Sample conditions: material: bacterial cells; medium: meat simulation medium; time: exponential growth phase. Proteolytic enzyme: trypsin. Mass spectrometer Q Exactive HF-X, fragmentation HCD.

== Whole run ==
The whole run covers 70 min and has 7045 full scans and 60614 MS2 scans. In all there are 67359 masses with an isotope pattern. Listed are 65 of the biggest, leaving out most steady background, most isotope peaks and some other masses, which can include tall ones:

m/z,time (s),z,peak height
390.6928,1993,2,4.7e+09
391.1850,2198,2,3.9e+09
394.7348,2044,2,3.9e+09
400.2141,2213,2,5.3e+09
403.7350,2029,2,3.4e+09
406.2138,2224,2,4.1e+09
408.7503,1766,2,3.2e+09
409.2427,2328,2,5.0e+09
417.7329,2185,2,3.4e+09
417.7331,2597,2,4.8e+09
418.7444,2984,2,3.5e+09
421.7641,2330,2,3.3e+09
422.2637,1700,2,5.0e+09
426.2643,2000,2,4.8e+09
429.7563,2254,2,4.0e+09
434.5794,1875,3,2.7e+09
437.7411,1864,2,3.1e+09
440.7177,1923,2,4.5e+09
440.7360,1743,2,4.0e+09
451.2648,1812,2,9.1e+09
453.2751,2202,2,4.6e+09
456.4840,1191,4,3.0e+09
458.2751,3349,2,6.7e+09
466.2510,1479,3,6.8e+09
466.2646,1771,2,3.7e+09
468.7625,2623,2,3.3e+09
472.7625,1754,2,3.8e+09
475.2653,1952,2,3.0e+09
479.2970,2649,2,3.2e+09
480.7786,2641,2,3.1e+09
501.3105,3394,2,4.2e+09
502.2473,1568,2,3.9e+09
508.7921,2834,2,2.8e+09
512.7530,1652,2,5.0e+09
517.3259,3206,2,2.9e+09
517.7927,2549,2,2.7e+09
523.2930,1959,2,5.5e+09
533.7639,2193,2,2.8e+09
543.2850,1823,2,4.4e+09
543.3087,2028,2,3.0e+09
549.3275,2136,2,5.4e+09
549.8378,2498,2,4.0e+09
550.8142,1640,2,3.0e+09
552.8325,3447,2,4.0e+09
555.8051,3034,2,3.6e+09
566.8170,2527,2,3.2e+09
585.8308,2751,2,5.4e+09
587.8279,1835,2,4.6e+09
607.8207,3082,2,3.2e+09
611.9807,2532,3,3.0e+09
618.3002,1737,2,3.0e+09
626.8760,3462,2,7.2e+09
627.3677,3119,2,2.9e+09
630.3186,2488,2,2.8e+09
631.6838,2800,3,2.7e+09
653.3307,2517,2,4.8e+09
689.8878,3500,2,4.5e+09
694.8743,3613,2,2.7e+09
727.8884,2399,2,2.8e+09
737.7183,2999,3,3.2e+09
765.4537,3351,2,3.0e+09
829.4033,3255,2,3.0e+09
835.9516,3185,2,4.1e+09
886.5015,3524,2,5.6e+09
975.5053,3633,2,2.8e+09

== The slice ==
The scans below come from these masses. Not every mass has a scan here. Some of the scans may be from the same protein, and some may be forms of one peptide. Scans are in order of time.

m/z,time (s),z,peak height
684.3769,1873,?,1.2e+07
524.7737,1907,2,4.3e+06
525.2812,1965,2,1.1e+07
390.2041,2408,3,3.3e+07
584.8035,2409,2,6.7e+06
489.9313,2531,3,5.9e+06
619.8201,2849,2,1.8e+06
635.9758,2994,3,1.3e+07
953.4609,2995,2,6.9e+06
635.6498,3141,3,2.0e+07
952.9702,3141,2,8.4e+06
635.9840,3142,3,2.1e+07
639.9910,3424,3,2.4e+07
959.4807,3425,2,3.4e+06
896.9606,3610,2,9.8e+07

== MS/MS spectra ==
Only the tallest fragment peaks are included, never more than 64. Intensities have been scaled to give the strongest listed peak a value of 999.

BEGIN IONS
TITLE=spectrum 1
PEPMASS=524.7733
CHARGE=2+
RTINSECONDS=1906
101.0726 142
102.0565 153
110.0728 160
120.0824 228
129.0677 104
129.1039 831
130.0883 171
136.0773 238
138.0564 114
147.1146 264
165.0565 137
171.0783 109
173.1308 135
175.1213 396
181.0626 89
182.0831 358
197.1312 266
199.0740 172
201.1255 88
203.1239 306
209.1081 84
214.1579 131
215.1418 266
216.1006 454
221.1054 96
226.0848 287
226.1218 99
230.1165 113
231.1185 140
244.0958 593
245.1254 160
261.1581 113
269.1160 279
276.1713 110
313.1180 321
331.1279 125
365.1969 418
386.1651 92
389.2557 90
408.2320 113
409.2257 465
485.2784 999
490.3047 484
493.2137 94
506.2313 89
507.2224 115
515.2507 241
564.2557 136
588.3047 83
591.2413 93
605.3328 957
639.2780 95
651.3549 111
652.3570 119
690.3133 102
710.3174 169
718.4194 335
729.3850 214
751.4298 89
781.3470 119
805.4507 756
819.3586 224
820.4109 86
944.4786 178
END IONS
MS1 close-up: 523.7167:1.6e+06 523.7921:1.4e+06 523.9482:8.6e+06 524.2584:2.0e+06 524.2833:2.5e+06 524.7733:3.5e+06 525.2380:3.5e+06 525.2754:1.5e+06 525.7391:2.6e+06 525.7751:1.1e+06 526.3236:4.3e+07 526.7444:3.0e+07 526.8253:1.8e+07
Assigned peaks:
ion	m/z
y1	175.1213
y2	276.1713
y3	389.2557
y4	490.3047
y5	605.3328
y6	718.4194
y7	805.4507
b2	244.0958
b3	331.1279
y5-NH3	588.3047
b2-H2O	226.0848
b3-H2O	313.1180
a2	216.1006
imm(E)	102.0565
Top hit: NESIN[Deamidated]TITR
Match confidence: 99%

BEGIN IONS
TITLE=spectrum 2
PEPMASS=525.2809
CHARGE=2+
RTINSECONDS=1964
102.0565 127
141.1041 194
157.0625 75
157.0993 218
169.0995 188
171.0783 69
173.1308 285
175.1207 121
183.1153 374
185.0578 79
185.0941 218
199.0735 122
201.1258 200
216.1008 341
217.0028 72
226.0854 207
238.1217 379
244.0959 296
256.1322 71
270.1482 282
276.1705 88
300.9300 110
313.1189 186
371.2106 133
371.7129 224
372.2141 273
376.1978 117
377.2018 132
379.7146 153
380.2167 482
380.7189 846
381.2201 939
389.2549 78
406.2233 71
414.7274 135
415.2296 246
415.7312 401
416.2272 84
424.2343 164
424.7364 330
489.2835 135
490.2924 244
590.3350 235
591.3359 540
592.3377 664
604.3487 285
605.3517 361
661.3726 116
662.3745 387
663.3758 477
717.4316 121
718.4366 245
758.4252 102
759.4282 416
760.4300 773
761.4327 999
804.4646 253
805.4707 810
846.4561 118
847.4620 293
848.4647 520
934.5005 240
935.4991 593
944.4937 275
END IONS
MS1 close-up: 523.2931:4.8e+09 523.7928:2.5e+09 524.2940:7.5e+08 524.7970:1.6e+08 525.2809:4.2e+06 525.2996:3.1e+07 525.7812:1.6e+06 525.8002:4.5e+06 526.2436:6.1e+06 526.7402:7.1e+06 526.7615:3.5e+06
Assigned peaks:
ion	m/z
y1	175.1207
y2	276.1705
y3	389.2549
y5	604.3487
y6	717.4316
y7	804.4646
b2	244.0959
b2-H2O	226.0854
b3-H2O	313.1189
a2	216.1008
imm(E)	102.0565
y5 isotope	605.3517
y6 isotope	718.4366
y7 isotope	805.4707
Top hit: NESINTITR with an M+2 precursor
Match confidence: 90%

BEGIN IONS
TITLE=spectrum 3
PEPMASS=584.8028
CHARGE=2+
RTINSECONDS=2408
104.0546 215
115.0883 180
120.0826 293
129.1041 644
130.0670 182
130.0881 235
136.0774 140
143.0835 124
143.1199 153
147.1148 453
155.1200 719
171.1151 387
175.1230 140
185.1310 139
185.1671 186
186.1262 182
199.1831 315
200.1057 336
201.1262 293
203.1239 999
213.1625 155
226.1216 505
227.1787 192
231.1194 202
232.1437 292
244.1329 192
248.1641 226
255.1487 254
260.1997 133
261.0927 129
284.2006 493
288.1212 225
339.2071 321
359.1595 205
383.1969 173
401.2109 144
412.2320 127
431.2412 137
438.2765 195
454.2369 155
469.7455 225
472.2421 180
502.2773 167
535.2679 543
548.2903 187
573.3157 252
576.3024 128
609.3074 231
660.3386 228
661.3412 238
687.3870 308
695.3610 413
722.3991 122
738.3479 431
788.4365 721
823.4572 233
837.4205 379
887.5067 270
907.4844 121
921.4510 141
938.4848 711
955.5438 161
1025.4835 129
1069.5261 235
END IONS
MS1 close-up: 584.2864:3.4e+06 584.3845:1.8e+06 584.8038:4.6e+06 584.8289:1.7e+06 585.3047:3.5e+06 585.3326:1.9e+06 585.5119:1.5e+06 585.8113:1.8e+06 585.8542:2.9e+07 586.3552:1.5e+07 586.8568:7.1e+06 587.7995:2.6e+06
Assigned peaks:
ion	m/z
y1	147.1148
y2	248.1641
y4	548.2903
y5	695.3610
y6	823.4572
y6++	412.2320
y7	938.4848
y7++	469.7455
y8	1069.5261
y8++	535.2679
b2	231.1194
y1-H2O	129.1041
y1-NH3	130.0881
y7-NH3	921.4510
a2	203.1239
internal-KFNW	576.3024
imm(M)	104.0546
imm(F)	120.0826
Top hit: VMDKFNWTK
Match confidence: 99%
Further peaks fit a co-eluting peptide: AAGMVEYVDGR (2+), giving b2 143.0835, y1 175.1230, b3 200.1057, y2 232.1437, y5 609.3074, y6 738.3479, y7 837.4205, y9 1025.4835

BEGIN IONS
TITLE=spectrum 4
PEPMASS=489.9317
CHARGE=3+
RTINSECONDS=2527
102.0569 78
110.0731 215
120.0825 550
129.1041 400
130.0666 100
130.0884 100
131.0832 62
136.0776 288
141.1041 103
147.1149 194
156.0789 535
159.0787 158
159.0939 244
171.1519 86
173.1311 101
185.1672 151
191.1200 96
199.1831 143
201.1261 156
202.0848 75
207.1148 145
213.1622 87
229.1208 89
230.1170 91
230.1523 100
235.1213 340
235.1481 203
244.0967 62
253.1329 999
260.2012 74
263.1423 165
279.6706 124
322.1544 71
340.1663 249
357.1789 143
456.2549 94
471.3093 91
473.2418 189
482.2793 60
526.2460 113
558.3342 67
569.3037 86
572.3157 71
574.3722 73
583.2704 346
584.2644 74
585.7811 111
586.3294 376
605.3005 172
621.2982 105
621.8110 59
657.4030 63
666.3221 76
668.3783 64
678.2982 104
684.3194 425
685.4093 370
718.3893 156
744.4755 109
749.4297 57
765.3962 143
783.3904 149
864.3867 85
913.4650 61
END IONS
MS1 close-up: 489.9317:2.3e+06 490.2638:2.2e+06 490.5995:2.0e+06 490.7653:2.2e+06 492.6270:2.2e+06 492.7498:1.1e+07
Assigned peaks:
ion	m/z
y1	156.0789
y2	253.1329
y3	340.1663
y4	526.2460
y5	583.2704
y6	684.3194
y7	783.3904
b2	230.1523
b4	473.2418
b5	586.3294
y2-H2O	235.1213
y3-H2O	322.1544
b5-NH3	569.3037
a5	558.3342
internal-QDI	357.1789
internal-QDIV	456.2549
imm(H)	110.0731
imm(W)	159.0939
Top hit: TKQDIVVTGWSPH
Match confidence: 98%

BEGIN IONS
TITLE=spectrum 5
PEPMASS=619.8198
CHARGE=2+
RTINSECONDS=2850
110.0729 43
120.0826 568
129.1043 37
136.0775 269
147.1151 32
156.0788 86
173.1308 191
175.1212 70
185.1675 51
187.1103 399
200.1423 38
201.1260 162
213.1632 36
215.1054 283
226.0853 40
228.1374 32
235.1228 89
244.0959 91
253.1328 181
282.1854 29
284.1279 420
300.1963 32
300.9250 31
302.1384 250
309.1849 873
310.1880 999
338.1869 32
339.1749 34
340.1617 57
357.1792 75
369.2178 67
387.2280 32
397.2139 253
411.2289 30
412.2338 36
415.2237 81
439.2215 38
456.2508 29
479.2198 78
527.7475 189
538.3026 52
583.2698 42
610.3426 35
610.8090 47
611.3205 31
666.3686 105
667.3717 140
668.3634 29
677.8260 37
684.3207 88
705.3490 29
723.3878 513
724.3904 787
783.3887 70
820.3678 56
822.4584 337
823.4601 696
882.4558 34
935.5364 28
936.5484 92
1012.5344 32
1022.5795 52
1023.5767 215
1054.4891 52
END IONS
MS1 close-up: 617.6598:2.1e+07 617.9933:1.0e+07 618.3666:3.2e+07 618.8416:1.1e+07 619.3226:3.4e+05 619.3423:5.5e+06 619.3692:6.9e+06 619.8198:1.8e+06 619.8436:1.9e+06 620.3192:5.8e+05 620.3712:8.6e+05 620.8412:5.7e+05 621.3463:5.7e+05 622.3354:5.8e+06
Compared with scan 4, this peptide measures about 229.15 Da lighter. Shared peaks include scan 4's y1, y2, y3, y5, y6 and y7. Shifted by that mass: that scan's b4 to 244.0959 (b2 here), b5 to 357.1792 (b3 here).
Assigned peaks:
ion	m/z
y1	156.0788
y2	253.1328
y3	340.1617
y5	583.2698
y6	684.3207
y7	783.3887
y8	882.4558
b2	244.0959
b3	357.1792
b4	456.2508
y2-H2O	235.1228
b2-H2O	226.0853
b4-NH3	439.2215
precursor-H2O++	610.8090
imm(H)	110.0729
Top hit: QDIVVTGWSPH
Match confidence: 90%

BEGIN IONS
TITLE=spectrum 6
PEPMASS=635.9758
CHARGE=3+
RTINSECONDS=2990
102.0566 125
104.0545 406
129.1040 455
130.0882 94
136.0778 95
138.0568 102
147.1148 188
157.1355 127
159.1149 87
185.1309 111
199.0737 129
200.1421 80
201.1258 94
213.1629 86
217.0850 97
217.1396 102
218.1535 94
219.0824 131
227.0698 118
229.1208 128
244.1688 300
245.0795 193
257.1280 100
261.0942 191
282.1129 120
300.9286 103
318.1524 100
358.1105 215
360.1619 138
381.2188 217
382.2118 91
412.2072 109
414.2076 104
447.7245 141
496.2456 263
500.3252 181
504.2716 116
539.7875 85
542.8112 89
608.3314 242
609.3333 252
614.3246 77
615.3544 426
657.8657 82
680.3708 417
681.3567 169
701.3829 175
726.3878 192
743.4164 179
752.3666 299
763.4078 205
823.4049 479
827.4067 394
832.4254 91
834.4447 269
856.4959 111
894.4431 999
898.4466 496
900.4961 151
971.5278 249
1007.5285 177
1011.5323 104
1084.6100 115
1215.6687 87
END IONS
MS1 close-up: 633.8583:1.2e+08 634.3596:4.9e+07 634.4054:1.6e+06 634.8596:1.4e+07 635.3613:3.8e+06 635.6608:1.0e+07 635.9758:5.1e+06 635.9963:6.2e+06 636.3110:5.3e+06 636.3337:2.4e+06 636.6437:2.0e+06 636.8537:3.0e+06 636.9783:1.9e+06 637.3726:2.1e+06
Assigned peaks:
ion	m/z
y1	147.1148
y2	244.1688
y5	500.3252
y6	615.3544
y7	743.4164
y8	856.4959
y9	971.5278
y10	1084.6100
y10++	542.8112
y11++	608.3314
y12++	657.8657
y13++	701.3829
b2	245.0795
y1-H2O	129.1040
y1-NH3	130.0882
y7-NH3	726.3878
b2-H2O	227.0698
b3-H2O	358.1105
a1	102.0566
a2	217.0850
internal-SVM	318.1524
internal-MLD	360.1619
imm(M)	104.0545
Top hit: EDMESVMLDIQN[Deamidated]GAKPK
Match confidence: 99%

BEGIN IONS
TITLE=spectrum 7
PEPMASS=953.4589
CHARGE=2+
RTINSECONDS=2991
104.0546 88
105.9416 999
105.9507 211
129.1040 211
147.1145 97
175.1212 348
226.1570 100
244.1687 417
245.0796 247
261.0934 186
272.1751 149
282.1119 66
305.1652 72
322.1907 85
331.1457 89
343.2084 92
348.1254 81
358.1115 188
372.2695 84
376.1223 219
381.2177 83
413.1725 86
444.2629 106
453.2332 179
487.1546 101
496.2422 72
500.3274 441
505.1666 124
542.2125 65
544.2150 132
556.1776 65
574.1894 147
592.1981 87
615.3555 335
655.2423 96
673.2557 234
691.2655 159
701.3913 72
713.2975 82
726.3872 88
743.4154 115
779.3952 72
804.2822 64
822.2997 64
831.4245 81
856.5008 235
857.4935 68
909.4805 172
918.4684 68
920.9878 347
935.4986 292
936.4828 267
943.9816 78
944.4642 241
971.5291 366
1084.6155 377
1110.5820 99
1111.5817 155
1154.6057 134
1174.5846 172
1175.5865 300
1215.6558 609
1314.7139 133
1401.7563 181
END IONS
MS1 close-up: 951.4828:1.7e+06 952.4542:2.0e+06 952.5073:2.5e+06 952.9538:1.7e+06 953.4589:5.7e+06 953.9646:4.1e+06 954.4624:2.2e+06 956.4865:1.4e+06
Same neutral mass as scan 6, at another charge and at about the same time. Shared peaks include that scan's y2, y5, y6, y7, y8, y9, y10 and y13++.
Assigned peaks:
ion	m/z
y1	147.1145
y2	244.1687
y3	372.2695
y5	500.3274
y6	615.3555
y7	743.4154
y8	856.5008
y9	971.5291
y10	1084.6155
y11	1215.6558
y12	1314.7139
y13	1401.7563
y13++	701.3913
y15++	831.4245
b2	245.0796
b3	376.1223
b4	505.1666
b5	592.1981
b6	691.2655
y1-H2O	129.1040
y2-H2O	226.1570
y7-NH3	726.3872
b3-H2O	358.1115
b4-H2O	487.1546
b5-H2O	574.1894
b6-H2O	673.2557
a3	348.1254
precursor-H2O++	944.4642
internal-ME	261.0934
imm(M)	104.0546
Top hit: EDMESVMLDIQN[Deamidated]GAKPK
Match confidence: 99%

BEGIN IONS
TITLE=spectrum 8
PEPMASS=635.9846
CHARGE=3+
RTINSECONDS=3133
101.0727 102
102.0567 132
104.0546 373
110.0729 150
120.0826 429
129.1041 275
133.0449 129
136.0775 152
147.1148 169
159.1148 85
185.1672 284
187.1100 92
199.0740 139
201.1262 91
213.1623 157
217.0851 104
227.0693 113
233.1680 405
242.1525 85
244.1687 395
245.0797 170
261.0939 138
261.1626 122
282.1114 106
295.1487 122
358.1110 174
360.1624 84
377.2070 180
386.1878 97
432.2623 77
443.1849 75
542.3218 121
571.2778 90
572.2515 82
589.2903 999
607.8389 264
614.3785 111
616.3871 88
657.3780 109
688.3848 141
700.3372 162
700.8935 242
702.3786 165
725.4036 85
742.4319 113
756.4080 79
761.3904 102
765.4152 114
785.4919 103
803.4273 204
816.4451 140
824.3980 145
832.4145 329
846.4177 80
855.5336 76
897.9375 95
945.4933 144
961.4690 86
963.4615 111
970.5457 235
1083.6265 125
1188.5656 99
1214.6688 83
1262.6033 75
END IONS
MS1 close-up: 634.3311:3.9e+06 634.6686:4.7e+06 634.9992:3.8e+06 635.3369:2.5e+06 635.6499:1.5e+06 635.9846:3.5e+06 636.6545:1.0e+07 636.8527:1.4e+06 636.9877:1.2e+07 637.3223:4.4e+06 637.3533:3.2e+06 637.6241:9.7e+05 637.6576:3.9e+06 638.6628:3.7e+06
Assigned peaks:
ion	m/z
y1	147.1148
y2	244.1687
y6	614.3785
y7	742.4319
y9	970.5457
y10	1083.6265
y10++	542.3218
y11	1214.6688
y11++	607.8389
y12++	657.3780
y13++	700.8935
y14++	765.4152
b2	245.0797
y1-H2O	129.1041
y5-NH3++	242.1525
y7-NH3	725.4036
y14-H2O++	756.4080
b2-H2O	227.0693
b3-H2O	358.1110
a1	102.0567
a2	217.0851
internal-MLD	360.1624
imm(Q)	101.0727
imm(M)	104.0546
Top hit: EDMESVMLDIQNGAKPK with an M+1 precursor
Match confidence: 99%

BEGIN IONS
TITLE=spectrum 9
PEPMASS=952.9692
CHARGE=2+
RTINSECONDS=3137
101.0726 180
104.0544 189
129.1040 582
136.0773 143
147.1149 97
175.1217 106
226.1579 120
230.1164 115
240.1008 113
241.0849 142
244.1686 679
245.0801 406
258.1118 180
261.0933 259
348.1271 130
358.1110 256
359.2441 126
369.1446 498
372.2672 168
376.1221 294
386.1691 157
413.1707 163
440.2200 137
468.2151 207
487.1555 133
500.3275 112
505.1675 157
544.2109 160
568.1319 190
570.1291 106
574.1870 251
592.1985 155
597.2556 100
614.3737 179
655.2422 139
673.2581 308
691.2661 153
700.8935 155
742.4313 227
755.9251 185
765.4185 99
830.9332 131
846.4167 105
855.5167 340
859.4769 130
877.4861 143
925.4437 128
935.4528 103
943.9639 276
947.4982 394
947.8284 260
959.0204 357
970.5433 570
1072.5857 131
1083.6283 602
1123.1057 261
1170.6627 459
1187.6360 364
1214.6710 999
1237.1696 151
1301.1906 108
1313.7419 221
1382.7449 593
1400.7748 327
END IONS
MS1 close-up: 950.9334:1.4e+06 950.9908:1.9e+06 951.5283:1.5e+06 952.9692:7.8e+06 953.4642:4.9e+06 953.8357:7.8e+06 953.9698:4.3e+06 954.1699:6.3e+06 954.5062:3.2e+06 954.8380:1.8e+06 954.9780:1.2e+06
Relative to scan 7, this peptide measures about 0.98 Da lighter. The peaks in common include that scan's b3, b4, b5, b6, y1, y2, y3 and y5. Shifted by that mass: that scan's y6 to 614.3737, y7 to 742.4313, y8 to 855.5167, y9 to 970.5433, y10 to 1083.6283.
Assigned peaks:
ion	m/z
y1	147.1149
y2	244.1686
y3	372.2672
y5	500.3275
y6	614.3737
y7	742.4313
y8	855.5167
y9	970.5433
y10	1083.6283
y11	1214.6710
y12	1313.7419
y13	1400.7748
y13++	700.8935
y14++	765.4185
y15++	830.9332
b2	245.0801
b3	376.1221
b4	505.1675
b5	592.1985
b6	691.2661
y1-H2O	129.1040
y2-H2O	226.1579
b3-H2O	358.1110
b4-H2O	487.1555
b5-H2O	574.1870
b6-H2O	673.2581
a3	348.1271
precursor-H2O++	943.9639
internal-ME	261.0933
imm(Q)	101.0726
imm(M)	104.0544
Top hit: EDMESVMLDIQNGAKPK
Match confidence: 99%
Further peaks fit a co-eluting peptide: QEQVETNIYGSVKPDPTLSQAVDIAR (3+), giving y1 175.1217, b2 258.1118, y3 359.2441, b3 386.1691, y8 859.4769, y11 1170.6627, y13 1382.7449

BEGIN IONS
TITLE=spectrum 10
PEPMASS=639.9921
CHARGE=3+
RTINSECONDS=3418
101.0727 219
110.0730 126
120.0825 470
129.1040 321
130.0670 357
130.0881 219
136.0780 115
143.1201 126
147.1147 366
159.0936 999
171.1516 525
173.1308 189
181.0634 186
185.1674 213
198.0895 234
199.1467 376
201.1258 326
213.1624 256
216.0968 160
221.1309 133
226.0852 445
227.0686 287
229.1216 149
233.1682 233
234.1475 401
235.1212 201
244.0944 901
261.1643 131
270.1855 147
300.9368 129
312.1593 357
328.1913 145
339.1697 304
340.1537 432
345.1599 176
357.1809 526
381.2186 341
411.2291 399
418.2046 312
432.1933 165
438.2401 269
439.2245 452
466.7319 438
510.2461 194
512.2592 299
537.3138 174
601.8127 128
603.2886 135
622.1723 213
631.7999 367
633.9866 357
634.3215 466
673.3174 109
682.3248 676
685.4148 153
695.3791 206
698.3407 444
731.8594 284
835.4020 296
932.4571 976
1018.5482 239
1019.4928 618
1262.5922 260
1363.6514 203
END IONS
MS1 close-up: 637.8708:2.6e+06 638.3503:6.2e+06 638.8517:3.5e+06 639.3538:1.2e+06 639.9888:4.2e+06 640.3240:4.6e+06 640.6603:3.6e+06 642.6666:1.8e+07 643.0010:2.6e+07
Against scan 5, this peptide measures about 679.33 Da heavier. Recurring here: scan 5's b2 and b3. Shifted by that mass: that scan's y1 to 835.4020 (y6 here), y2 to 932.4571 (y7 here), y3 to 1019.4928 (y8 here), y5 to 1262.5922 (y10 here), y6 to 1363.6514 (y11 here).
Assigned peaks:
ion	m/z
y1	147.1147
y2	234.1475
y3	381.2186
y4	512.2592
y5	698.3407
y6	835.4020
y6++	418.2046
y7	932.4571
y7++	466.7319
y8	1019.4928
y8++	510.2461
y9++	603.2886
y10	1262.5922
y10++	631.7999
y11	1363.6514
y11++	682.3248
y12++	731.8594
b2	244.0944
b3	357.1809
y1-H2O	129.1040
y1-NH3	130.0881
y11-H2O++	673.3174
b2-H2O	226.0852
b2-NH3	227.0686
b3-H2O	339.1697
b3-NH3	340.1537
b4-H2O	438.2401
b4-NH3	439.2245
b5-H2O	537.3138
b7-H2O	695.3791
b11-H2O++	601.8127
a1	101.0727
precursor-H2O+++	633.9866
internal-VV-CO	171.1516
internal-VT-CO	173.1308
internal-IV-CO	185.1674
internal-VV	199.1467
internal-VT	201.1258
internal-IV	213.1624
internal-DI	229.1216
internal-PH	235.1212
internal-DIV	328.1913
internal-TGW	345.1599
internal-TGWS	432.1933
imm(H)	110.0730
imm(F)	120.0825
imm(W)	159.0936
precursor-H2O+++ isotope	634.3215
Top hit: QDIVVTGWSPHWMFSK
Match confidence: 99%

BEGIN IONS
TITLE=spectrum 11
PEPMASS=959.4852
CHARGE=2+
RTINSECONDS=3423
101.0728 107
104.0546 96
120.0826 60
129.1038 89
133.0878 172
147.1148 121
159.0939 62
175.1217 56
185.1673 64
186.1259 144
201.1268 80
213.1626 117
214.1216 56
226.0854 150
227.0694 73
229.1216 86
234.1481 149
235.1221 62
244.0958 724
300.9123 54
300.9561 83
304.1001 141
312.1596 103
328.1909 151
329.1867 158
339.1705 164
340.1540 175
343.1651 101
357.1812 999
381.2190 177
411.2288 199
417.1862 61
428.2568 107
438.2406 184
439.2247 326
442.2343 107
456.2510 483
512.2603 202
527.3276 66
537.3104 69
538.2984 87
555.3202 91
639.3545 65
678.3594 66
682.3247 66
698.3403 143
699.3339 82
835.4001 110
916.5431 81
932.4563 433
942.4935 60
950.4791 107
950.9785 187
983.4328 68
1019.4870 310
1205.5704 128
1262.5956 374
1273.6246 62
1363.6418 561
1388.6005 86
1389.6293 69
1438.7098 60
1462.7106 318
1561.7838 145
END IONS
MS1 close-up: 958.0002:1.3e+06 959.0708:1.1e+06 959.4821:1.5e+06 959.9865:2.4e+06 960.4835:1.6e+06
The same neutral mass as scan 10, at another charge and at about the same time. Shared peaks include that scan's y4, y5, y6, y7, y8, y10, y11 and y11++.
Assigned peaks:
ion	m/z
y1	147.1148
y2	234.1481
y3	381.2190
y4	512.2603
y5	698.3403
y6	835.4001
y7	932.4563
y8	1019.4870
y9	1205.5704
y10	1262.5956
y11	1363.6418
y11++	682.3247
y12	1462.7106
y13	1561.7838
b2	244.0958
b3	357.1812
b4	456.2510
b5	555.3202
y1-H2O	129.1038
b2-H2O	226.0854
b2-NH3	227.0694
b3-H2O	339.1705
b3-NH3	340.1540
b4-H2O	438.2406
b4-NH3	439.2247
b5-H2O	537.3104
b5-NH3	538.2984
a1	101.0728
a3	329.1867
a4	428.2568
a5	527.3276
precursor-H2O++	950.4791
internal-IV-CO	185.1673
internal-VT	201.1268
internal-IV	213.1626
internal-DI	229.1216
internal-PH	235.1221
internal-DIV	328.1909
imm(M)	104.0546
imm(F)	120.0826
imm(W)	159.0939
precursor-H2O++ isotope	950.9785
Top hit: QDIVVTGWSPHWMFSK
Match confidence: 99%

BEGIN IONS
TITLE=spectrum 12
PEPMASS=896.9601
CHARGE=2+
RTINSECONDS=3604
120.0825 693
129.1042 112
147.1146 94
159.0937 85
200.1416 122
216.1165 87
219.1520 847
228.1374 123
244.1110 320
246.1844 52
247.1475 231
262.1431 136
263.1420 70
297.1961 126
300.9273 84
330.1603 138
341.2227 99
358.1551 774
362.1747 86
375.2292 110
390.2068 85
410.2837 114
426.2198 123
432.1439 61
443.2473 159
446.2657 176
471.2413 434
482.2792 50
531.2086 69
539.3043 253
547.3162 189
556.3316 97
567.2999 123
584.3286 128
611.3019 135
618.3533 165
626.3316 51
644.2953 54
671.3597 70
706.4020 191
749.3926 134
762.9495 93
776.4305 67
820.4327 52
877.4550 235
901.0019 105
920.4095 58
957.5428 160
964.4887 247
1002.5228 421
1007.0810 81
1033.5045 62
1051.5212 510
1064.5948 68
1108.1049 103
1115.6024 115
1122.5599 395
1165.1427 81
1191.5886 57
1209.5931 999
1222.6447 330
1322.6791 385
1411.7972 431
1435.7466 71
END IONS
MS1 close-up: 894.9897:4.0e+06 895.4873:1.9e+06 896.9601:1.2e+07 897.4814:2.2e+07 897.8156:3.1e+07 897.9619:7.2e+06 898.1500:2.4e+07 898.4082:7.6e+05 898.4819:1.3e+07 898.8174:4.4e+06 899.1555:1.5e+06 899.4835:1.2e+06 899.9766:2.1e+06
Assigned peaks:
ion	m/z
y1	147.1146
y2	262.1431
y3	375.2292
y4	446.2657
y5	547.3162
y6	618.3533
y7	749.3926
y8	820.4327
y9	877.4550
y10	964.4887
y11	1051.5212
y12	1122.5599
y13	1209.5931
y14	1322.6791
b2	244.1110
b3	358.1551
b4	471.2413
b5	584.3286
b6	671.3597
y1-H2O	129.1042
y11-H2O	1033.5045
y13-H2O	1191.5886
b5-NH3	567.2999
a2	216.1165
a3	330.1603
a4	443.2473
a5	556.3316
internal-NL-CO	200.1416
internal-NL	228.1374
internal-NLL	341.2227
imm(W)	159.0937
Top hit: GWNLLSASSGAMATALDK
Match confidence: 99%

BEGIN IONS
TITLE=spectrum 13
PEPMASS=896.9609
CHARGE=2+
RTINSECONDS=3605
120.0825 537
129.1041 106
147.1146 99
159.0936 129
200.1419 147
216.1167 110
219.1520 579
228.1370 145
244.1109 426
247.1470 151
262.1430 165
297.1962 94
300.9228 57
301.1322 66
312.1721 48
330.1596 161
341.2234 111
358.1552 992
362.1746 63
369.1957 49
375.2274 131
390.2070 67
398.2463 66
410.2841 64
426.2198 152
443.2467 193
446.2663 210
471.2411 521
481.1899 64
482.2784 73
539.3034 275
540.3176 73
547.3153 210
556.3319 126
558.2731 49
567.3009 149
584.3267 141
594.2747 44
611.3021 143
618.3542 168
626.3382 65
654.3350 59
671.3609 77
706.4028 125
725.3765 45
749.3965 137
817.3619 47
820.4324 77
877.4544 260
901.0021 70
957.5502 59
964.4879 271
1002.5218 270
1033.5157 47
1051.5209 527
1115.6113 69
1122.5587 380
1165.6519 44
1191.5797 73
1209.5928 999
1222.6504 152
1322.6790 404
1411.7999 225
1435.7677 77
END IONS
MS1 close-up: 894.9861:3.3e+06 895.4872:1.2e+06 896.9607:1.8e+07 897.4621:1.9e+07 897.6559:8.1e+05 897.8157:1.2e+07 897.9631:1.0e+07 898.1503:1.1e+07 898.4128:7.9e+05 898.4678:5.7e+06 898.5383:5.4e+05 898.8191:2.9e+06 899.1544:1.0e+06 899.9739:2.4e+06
Same precursor as scan 12 and at about the same time. The peaks in common include that scan's y7, y8, y9, y10, y11, y12, y13 and y14.
Assigned peaks:
ion	m/z
y1	147.1146
y2	262.1430
y3	375.2274
y4	446.2663
y5	547.3153
y6	618.3542
y7	749.3965
y8	820.4324
y9	877.4544
y10	964.4879
y11	1051.5209
y12	1122.5587
y13	1209.5928
y14	1322.6790
y15	1435.7677
b2	244.1109
b3	358.1552
b4	471.2411
b5	584.3267
b6	671.3609
y1-H2O	129.1041
y11-H2O	1033.5157
y13-H2O	1191.5797
b5-NH3	567.3009
b6-NH3	654.3350
b7-NH3	725.3765
a2	216.1167
a3	330.1596
a4	443.2467
a5	556.3319
internal-NL-CO	200.1419
internal-NL	228.1370
internal-WN	301.1322
internal-NLL	341.2234
imm(W)	159.0936
Top hit: GWNLLSASSGAMATALDK
Match confidence: 99%

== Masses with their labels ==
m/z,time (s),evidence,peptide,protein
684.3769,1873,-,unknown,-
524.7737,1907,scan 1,NESIN[Deamidated]TITR,"Glycine betaine ABC transport system, permease protein OpuAB / Glycine betaine ABC transport system, glycine betaine-binding protein OpuAC (A0ABP2BD70)"
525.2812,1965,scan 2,NESINTITR with an M+2 precursor,"Glycine betaine ABC transport system, permease protein OpuAB / Glycine betaine ABC transport system, glycine betaine-binding protein OpuAC (A0ABP2BD70)"
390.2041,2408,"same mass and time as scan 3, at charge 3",VMDKFNWTK,"Glycine betaine ABC transport system, permease protein OpuAB / Glycine betaine ABC transport system, glycine betaine-binding protein OpuAC (A0ABP2BD70)"
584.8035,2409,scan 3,VMDKFNWTK,"Glycine betaine ABC transport system, permease protein OpuAB / Glycine betaine ABC transport system, glycine betaine-binding protein OpuAC (A0ABP2BD70)"
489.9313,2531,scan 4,TKQDIVVTGWSPH,"Glycine betaine ABC transport system, permease protein OpuAB / Glycine betaine ABC transport system, glycine betaine-binding protein OpuAC (A0ABP2BD70)"
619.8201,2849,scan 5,QDIVVTGWSPH,"Glycine betaine ABC transport system, permease protein OpuAB / Glycine betaine ABC transport system, glycine betaine-binding protein OpuAC (A0ABP2BD70)"
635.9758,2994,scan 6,EDMESVMLDIQN[Deamidated]GAKPK,"Glycine betaine ABC transport system, permease protein OpuAB / Glycine betaine ABC transport system, glycine betaine-binding protein OpuAC (A0ABP2BD70)"
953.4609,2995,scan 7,EDMESVMLDIQN[Deamidated]GAKPK,"Glycine betaine ABC transport system, permease protein OpuAB / Glycine betaine ABC transport system, glycine betaine-binding protein OpuAC (A0ABP2BD70)"
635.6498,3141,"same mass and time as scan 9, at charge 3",EDMESVMLDIQNGAKPK,"Glycine betaine ABC transport system, permease protein OpuAB / Glycine betaine ABC transport system, glycine betaine-binding protein OpuAC (A0ABP2BD70)"
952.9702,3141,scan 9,EDMESVMLDIQNGAKPK,"Glycine betaine ABC transport system, permease protein OpuAB / Glycine betaine ABC transport system, glycine betaine-binding protein OpuAC (A0ABP2BD70)"
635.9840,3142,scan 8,EDMESVMLDIQNGAKPK with an M+1 precursor,"Glycine betaine ABC transport system, permease protein OpuAB / Glycine betaine ABC transport system, glycine betaine-binding protein OpuAC (A0ABP2BD70)"
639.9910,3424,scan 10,QDIVVTGWSPHWMFSK,"Glycine betaine ABC transport system, permease protein OpuAB / Glycine betaine ABC transport system, glycine betaine-binding protein OpuAC (A0ABP2BD70)"
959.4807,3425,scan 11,QDIVVTGWSPHWMFSK,"Glycine betaine ABC transport system, permease protein OpuAB / Glycine betaine ABC transport system, glycine betaine-binding protein OpuAC (A0ABP2BD70)"
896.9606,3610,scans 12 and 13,GWNLLSASSGAMATALDK,"Glycine betaine ABC transport system, permease protein OpuAB / Glycine betaine ABC transport system, glycine betaine-binding protein OpuAC (A0ABP2BD70)"

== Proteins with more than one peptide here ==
- Scans 1, 2, 3, 4, 5, 6, 7, 8, 9, 10, 11, 12 and 13: 7 peptides of Glycine betaine ABC transport system, permease protein OpuAB / Glycine betaine ABC transport system, glycine betaine-binding protein OpuAC (C122C_1103, A0ABP2BD70). These scans cover residues 449-466, 470-487, 503-511 and 524-549 of its 568 residues.